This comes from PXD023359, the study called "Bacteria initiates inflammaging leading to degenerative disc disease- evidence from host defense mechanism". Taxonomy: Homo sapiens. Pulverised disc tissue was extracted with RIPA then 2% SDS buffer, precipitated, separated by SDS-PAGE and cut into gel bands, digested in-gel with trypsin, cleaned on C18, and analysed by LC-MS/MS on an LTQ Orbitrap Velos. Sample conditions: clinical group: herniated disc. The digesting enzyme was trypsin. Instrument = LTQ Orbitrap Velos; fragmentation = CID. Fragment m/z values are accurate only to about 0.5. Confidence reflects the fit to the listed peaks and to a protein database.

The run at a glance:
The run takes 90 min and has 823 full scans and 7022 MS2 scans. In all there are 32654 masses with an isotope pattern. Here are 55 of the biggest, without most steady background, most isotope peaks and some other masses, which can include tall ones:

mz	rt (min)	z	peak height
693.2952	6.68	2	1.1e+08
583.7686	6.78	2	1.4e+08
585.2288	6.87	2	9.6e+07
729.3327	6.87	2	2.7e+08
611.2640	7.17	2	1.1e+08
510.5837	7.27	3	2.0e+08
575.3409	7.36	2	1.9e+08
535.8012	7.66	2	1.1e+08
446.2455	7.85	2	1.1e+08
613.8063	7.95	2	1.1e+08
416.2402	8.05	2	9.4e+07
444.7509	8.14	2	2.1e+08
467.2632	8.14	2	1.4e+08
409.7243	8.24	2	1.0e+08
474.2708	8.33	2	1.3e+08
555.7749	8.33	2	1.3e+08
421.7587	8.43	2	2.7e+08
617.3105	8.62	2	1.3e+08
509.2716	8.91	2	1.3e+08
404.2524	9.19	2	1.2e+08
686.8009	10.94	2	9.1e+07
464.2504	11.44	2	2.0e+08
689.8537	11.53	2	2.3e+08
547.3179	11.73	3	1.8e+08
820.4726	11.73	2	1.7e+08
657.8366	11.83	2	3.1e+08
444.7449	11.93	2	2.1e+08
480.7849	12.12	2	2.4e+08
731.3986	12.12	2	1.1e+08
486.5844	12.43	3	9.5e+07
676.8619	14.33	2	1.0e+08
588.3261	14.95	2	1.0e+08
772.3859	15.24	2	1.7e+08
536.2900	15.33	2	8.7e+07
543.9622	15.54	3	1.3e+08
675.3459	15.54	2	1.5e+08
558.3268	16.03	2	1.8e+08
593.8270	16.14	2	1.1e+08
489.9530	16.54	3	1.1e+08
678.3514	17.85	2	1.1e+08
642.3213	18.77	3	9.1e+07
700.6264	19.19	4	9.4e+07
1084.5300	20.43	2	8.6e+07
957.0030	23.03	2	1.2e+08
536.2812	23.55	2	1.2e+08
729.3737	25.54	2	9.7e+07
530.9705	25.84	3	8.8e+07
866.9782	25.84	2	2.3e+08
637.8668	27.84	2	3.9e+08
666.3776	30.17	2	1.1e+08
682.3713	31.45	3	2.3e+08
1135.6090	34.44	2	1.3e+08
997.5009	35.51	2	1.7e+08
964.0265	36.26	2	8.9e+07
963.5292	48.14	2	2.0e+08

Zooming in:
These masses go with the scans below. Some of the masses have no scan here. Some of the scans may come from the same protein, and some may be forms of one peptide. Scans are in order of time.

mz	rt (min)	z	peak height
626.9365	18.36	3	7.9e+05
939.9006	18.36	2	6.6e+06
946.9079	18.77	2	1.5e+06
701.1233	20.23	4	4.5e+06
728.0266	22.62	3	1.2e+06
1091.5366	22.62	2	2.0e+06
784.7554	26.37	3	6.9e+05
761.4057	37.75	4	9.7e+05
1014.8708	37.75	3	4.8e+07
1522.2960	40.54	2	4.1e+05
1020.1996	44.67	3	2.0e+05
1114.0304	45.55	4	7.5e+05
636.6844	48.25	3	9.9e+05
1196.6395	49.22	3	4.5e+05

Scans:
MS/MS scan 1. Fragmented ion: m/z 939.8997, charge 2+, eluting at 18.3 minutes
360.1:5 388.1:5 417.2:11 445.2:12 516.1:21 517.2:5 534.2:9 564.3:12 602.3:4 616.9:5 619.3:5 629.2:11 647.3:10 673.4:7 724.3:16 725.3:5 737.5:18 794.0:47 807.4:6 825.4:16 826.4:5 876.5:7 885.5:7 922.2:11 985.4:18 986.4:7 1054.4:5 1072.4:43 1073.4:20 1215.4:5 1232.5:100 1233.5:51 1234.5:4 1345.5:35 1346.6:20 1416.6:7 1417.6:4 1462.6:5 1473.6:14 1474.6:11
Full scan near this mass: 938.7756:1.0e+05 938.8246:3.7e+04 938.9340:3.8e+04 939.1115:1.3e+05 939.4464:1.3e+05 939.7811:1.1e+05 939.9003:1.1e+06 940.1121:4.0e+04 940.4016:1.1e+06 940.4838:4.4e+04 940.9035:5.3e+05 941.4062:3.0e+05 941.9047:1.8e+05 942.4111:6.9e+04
Assigned peaks: 360.1 y(3); 388.1 b(3)-18; 417.2 y(4); 445.2 b(4)-18; 516.1 b(5)-18; 534.2 b(5); 564.3 y(5); 616.9 y(10)^2+; 619.3 a(6); 629.2 b(6)-18; 647.3 b(6); 673.4 y(11)^2+; 724.3 y(6); 725.3 y(6) 13C; 737.5 y(13)^2+; 794.0 y(14)^2+; 825.4 y(7); 826.4 y(7) 13C; 876.5 b(8)-18; 985.4 y(8); 986.4 y(8) 13C; 1072.4 y(9); 1073.4 y(9) 13C; 1215.4 y(10)-17; 1232.5 y(10); 1233.5 y(10) 13C; 1345.5 y(11); 1346.6 y(11) 13C; 1416.6 y(12); 1417.6 y(12) 13C; 1462.6 b(12); 1473.6 y(13); 1474.6 y(13) 13C
Rank 1: EYLGAIC[+57.0215]SC[+57.0215]TC[+57.0215]FGGQR
Confidence: high

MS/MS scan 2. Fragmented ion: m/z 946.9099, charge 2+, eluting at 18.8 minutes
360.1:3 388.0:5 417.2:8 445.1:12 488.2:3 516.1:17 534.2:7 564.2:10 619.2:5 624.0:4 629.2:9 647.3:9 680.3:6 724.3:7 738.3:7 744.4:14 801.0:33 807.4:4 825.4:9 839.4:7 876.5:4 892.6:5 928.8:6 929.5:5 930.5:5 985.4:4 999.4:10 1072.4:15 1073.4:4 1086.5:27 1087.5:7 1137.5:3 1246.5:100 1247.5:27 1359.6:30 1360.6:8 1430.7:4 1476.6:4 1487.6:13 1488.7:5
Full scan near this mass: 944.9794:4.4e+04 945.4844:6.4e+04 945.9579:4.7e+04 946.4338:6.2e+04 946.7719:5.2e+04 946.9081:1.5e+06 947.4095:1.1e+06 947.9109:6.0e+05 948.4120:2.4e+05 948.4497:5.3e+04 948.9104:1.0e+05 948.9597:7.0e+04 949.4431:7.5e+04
Relative to scan 1, this peptide measures about 14.02 Da heavier. The peaks in common include that scan's b(5), b(6), y(3), y(4), y(5), y(6) and y(7). Shifted by that mass, divided by the ion's charge: scan 1's b(12) to 1476.6, y(8) to 999.4, y(9) to 1086.5, y(10) to 1246.5, y(10)^2+ to 624.0.
Assigned peaks: 360.1 y(3); 388.0 b(3)-18; 417.2 y(4); 445.1 b(4)-18; 516.1 b(5)-18; 534.2 b(5); 564.2 y(5); 619.2 a(6); 624.0 y(10)^2+; 629.2 b(6)-18; 647.3 b(6); 680.3 y(11)^2+; 724.3 y(6); 744.4 y(13)^2+; 801.0 y(14)^2+; 825.4 y(7); 876.5 b(8)-18; 999.4 y(8); 1086.5 y(9); 1087.5 y(9) 13C; 1246.5 y(10); 1247.5 y(10) 13C; 1359.6 y(11); 1360.6 y(11) 13C; 1430.7 y(12); 1476.6 b(12); 1487.6 y(13); 1488.7 y(13) 13C
Rank 1: EYLGAIC[+57.0215]SC[+71.0371]TC[+57.0215]FGGQR
Confidence: medium

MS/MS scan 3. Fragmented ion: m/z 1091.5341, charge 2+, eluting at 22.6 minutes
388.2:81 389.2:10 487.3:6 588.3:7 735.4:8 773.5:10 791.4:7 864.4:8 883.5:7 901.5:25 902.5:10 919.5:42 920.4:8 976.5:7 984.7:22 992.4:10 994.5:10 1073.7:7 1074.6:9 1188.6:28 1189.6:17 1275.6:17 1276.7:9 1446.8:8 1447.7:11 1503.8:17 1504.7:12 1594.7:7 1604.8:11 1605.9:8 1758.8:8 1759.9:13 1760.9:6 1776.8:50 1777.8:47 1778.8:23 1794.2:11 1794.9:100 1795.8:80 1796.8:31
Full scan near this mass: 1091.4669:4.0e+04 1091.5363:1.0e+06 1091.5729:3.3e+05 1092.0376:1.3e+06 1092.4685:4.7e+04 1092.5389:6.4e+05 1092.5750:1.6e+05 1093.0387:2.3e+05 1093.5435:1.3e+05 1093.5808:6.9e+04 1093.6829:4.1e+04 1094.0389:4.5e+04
Assigned peaks: 388.2 y(4); 389.2 y(4) 13C; 487.3 y(5); 588.3 y(6); 735.4 y(7); 864.4 y(8); 976.5 b(10)-18; 984.7 y(19)^2+; 992.4 y(9); 994.5 b(10); 1074.6 y(10)-17 or b(11)-17; 1188.6 y(11); 1189.6 y(11) 13C; 1275.6 y(12); 1276.7 y(12) 13C; 1446.8 y(14); 1447.7 b(14); 1503.8 y(15); 1504.7 y(15) 13C; 1594.7 b(15); 1604.8 y(16); 1605.9 y(16) 13C; 1776.8 b(17)-18; 1777.8 b(17)-18 13C; 1794.9 b(17); 1795.8 b(17) 13C
Rank 1: ITYGE[+14.0157]TGGNSPVQEFTVPGSK
Confidence: fairly high

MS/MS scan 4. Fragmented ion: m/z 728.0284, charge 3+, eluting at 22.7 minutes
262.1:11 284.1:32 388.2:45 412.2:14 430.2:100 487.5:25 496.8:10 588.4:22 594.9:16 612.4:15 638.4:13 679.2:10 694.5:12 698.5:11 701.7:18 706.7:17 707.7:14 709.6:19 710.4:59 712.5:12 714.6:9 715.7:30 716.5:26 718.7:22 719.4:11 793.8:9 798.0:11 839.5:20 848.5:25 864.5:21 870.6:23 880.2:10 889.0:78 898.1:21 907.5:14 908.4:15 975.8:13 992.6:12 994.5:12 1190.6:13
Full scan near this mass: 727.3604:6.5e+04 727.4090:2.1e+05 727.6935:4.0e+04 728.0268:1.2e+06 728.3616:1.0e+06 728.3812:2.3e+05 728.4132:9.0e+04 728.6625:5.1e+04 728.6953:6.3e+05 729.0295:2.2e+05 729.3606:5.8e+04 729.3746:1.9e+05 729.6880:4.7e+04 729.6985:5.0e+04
Assigned peaks: 388.2 y(4); 496.8 y(9)^2+; 588.4 y(6); 594.9 y(11)^2+; 638.4 y(12)^2+; 798.0 b(15)^2+; 839.5 b(16)-18^2+; 848.5 b(16)^2+; 864.5 y(8); 889.0 b(17)-18^2+; 898.1 b(17)^2+; 907.5 b(9); 992.6 y(9); 994.5 b(10); 1190.6 b(12)
Rank 1: ITYGE[+14.0157]TGGNSPVQEFTVPGSK
Confidence: very low

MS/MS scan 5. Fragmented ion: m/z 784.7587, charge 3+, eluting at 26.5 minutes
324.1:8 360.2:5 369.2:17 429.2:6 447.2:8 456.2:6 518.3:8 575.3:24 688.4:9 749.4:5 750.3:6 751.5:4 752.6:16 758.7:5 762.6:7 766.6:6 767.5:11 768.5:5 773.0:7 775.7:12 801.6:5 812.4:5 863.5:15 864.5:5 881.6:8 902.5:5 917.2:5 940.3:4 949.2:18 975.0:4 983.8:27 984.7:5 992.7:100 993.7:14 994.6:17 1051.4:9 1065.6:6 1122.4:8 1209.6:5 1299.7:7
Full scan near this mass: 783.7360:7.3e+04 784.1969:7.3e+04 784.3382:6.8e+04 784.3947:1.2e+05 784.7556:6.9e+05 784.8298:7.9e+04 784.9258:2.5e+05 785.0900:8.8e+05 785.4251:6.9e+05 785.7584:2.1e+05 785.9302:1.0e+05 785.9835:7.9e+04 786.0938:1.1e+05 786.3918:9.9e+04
Assigned peaks: nothing assigned
Rank 1: no peptide assigned

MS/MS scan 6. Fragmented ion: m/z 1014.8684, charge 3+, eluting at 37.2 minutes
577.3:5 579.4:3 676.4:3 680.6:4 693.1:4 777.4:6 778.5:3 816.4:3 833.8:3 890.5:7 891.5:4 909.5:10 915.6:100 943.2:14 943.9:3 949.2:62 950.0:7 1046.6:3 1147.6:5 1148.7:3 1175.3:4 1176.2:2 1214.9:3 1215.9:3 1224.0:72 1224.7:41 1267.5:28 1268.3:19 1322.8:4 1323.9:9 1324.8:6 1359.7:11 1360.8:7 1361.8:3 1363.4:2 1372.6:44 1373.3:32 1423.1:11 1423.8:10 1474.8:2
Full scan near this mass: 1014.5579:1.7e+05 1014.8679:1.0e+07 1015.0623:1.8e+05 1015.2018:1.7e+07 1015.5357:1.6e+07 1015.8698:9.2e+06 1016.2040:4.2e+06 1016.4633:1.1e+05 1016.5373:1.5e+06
Assigned peaks: 577.3 y(4); 579.4 b(6)-18; 680.6 y(12)^2+; 777.4 y(6); 778.5 y(6) 13C; 890.5 y(7); 891.5 y(7) 13C; 909.5 y(25)-18^3+ or y(25)-17^3+; 915.6 y(25)^3+; 943.2 y(26)-17^3+ or y(26)-18^3+; 1046.6 y(9); 1147.6 y(10); 1148.7 y(10) 13C; 1224.0 y(22)^2+; 1267.5 y(23)^2+; 1323.9 y(24)^2+; 1359.7 y(12); 1360.8 y(12) 13C; 1363.4 y(25)-18^2+; 1372.6 y(25)^2+; 1423.1 y(26)^2+
Rank 1: VVTPLSPPTNLHLEANPDTGVLTVSWER
Confidence: fairly high

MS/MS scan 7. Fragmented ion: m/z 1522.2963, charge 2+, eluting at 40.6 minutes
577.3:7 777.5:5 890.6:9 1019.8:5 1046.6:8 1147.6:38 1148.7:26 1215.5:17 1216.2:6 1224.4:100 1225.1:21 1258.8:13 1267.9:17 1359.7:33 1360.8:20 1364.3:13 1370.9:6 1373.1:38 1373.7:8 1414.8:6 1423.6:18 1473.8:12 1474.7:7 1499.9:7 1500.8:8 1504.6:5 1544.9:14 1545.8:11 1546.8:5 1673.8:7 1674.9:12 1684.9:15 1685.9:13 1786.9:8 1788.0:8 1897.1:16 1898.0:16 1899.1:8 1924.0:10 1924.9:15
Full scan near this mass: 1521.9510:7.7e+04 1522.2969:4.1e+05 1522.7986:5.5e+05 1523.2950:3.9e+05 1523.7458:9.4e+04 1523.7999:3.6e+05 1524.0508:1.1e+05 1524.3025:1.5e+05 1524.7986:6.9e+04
Relative to scan 6, the neutral mass is about 0.99 Da heavier. Shared peaks include that scan's y(4), y(6), y(7), y(9), y(10), y(12), y(22)^2+ and y(23)^2+.
Assigned peaks: 577.3 y(4); 777.5 y(6); 890.6 y(7); 1046.6 y(9); 1147.6 y(10); 1148.7 y(10) 13C; 1224.4 y(22)^2+; 1258.8 y(23)-18^2+; 1267.9 y(23)^2+; 1359.7 y(12); 1360.8 y(12) 13C; 1370.9 b(13); 1373.1 y(25)^2+; 1423.6 y(26)^2+; 1473.8 y(13); 1474.7 y(13) 13C; 1499.9 b(14); 1500.8 b(14) 13C; 1544.9 y(14); 1545.8 y(14) 13C; 1673.8 y(15); 1684.9 b(16); 1685.9 b(16) 13C; 1786.9 y(16); 1788.0 y(16) 13C; 1897.1 b(18); 1898.0 b(18) 13C; 1924.0 y(17)
Rank 1: VVTPLSPPTN[+0.9840]LHLEANPDTGVLTVSWER
Confidence: medium

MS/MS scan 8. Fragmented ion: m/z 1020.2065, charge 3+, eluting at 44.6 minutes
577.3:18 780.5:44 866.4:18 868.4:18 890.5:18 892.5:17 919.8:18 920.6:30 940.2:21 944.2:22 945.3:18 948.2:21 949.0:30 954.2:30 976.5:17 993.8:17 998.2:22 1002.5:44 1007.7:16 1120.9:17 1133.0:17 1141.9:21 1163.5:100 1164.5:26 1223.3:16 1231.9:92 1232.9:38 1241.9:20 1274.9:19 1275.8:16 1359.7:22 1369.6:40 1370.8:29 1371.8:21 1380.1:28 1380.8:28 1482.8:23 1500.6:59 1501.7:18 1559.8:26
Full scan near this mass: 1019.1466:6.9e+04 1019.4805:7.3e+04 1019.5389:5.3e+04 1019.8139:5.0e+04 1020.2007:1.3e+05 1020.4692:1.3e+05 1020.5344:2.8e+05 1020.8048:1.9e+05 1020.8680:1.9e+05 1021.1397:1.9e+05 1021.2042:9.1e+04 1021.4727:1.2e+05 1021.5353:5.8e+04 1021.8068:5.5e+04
Assigned peaks: 577.3 y(4); 890.5 y(7); 892.5 b(9); 920.6 y(25)^3+; 954.2 y(26)^3+; 998.2 b(19)-18^2+; 1141.9 b(22)^2+; 1231.9 y(22)^2+; 1241.9 b(24)^2+; 1359.7 y(12); 1369.6 b(26)-18^2+ or b(26)-17^2+; 1380.1 y(25)^2+
Rank 1: VVTPLSPPTNLH[+15.9949]LEANPDTGVLTVSWER
Confidence: very low
Not ruled out: VVTPLSPP[+15.9949]TNLHLEANPDTGVLTVSWER (very low); VVTPLSP[+15.9949]PTNLHLEANPDTGVLTVSWER (very low)
The doubt is over which residue is modified.

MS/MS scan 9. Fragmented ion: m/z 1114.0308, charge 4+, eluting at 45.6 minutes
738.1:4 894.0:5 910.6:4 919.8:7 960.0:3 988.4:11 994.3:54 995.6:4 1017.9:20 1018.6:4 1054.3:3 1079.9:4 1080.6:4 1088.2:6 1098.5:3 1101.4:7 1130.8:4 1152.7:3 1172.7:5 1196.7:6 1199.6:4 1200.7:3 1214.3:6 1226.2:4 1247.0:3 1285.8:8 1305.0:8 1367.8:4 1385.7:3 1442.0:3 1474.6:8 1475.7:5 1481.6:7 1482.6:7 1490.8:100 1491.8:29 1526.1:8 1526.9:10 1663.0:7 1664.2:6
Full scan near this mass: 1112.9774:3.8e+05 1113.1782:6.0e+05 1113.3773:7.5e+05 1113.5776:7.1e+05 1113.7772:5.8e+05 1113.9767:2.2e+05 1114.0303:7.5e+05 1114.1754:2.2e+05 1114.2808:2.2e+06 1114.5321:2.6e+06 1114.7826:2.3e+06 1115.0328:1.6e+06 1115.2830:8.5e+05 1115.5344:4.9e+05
Assigned peaks: nothing assigned
Rank 1: unknown

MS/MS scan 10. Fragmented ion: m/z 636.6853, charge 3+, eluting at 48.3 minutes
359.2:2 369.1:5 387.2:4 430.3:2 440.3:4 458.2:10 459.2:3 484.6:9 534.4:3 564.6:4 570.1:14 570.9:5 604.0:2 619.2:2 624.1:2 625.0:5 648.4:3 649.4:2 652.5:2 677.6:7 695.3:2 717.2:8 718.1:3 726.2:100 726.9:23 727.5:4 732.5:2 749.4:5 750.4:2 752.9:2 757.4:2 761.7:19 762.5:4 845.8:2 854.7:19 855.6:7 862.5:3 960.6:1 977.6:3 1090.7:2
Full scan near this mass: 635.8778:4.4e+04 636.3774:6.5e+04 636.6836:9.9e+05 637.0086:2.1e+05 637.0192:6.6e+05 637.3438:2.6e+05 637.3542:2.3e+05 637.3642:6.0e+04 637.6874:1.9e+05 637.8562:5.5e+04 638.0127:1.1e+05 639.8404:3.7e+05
Assigned peaks: 369.1 b(3)-18; 440.3 b(4)-18; 458.2 b(4); 459.2 b(4) 13C; 534.4 y(4); 648.4 y(5); 649.4 y(5) 13C; 677.6 y(12)^2+; 717.2 y(13)-18^2+ or y(13)-17^2+; 726.2 y(13)^2+; 761.7 y(14)^2+ or b(14)^2+; 854.7 y(15)^2+; 862.5 y(7); 977.6 y(8); 1090.7 y(9)
Rank 1: VTWAPPPS[-18.0106]IDLTNFLVR
Confidence: medium
Not ruled out: VTWAPPPSID[-18.0106]LTNFLVR (very low)
The doubt is over which residue is modified.

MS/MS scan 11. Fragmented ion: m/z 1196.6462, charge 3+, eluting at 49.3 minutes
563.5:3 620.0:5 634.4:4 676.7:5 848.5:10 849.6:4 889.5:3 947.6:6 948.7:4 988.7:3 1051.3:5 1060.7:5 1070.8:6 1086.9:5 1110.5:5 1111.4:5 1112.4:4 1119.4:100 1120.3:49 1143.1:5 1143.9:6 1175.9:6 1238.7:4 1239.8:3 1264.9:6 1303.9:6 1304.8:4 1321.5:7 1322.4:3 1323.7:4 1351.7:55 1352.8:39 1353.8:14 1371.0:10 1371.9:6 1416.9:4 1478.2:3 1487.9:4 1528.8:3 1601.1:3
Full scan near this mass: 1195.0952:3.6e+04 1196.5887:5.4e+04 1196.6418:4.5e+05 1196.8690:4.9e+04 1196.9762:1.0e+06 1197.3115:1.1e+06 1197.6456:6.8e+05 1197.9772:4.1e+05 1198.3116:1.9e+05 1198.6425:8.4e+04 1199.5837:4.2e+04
Assigned peaks: 563.5 b(10)^2+; 620.0 b(11)^2+; 634.4 y(5); 848.5 y(7); 849.6 y(7) 13C; 889.5 b(8); 947.6 y(8); 948.7 y(8) 13C; 1060.7 y(9); 1119.4 y(20)^2+; 1175.9 y(21)^2+; 1238.7 b(11); 1239.8 b(11) 13C; 1264.9 b(23)^2+; 1323.7 a(12); 1351.7 b(12); 1352.8 b(12) 13C; 1371.0 b(25)^2+; 1416.9 y(12); 1487.9 y(13); 1601.1 y(14)
Rank 1: SGNTFRPEVHLLPPPSEELALNELVTLTC[+71.0371]LAR
Confidence: very low

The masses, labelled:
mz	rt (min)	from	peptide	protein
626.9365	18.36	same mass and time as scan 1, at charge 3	EYLGAIC[+57.0215]SC[+57.0215]TC[+57.0215]FGGQR	FN1
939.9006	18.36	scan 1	EYLGAIC[+57.0215]SC[+57.0215]TC[+57.0215]FGGQR	FN1
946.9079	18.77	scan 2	EYLGAIC[+57.0215]SC[+71.0371]TC[+57.0215]FGGQR (uncertain)	FN1, if the peptide is right
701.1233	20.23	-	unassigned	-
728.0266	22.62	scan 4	ITYGE[+14.0157]TGGNSPVQEFTVPGSK (only a guess)	FN1, if the peptide is right
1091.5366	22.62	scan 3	ITYGE[+14.0157]TGGNSPVQEFTVPGSK	FN1
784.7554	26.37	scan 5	unassigned	-
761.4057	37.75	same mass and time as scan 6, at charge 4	VVTPLSPPTNLHLEANPDTGVLTVSWER	FN1
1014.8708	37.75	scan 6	VVTPLSPPTNLHLEANPDTGVLTVSWER	FN1
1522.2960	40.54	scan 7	VVTPLSPPTN[+0.9840]LHLEANPDTGVLTVSWER (uncertain)	FN1, if the peptide is right
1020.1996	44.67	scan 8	VVTPLSPPTNLH[+15.9949]LEANPDTGVLTVSWER (only a guess)	FN1, if the peptide is right
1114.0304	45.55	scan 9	unassigned	-
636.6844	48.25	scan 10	VTWAPPPS[-18.0106]IDLTNFLVR (site uncertain)	FN1
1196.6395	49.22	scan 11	SGNTFRPEVHLLPPPSEELALNELVTLTC[+71.0371]LAR (only a guess)	IGHA1 (or a close relative), if the peptide is right

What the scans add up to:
- Scans 1, 3, 6 and 10: 4 peptides of Fibronectin (FN1, P02751). These scans cover residues 1170-1197, 1376-1392, 1571-1591 and 2402-2417 of its 2477 residues. Scans 2, 4, 7 and 8 may belong here too.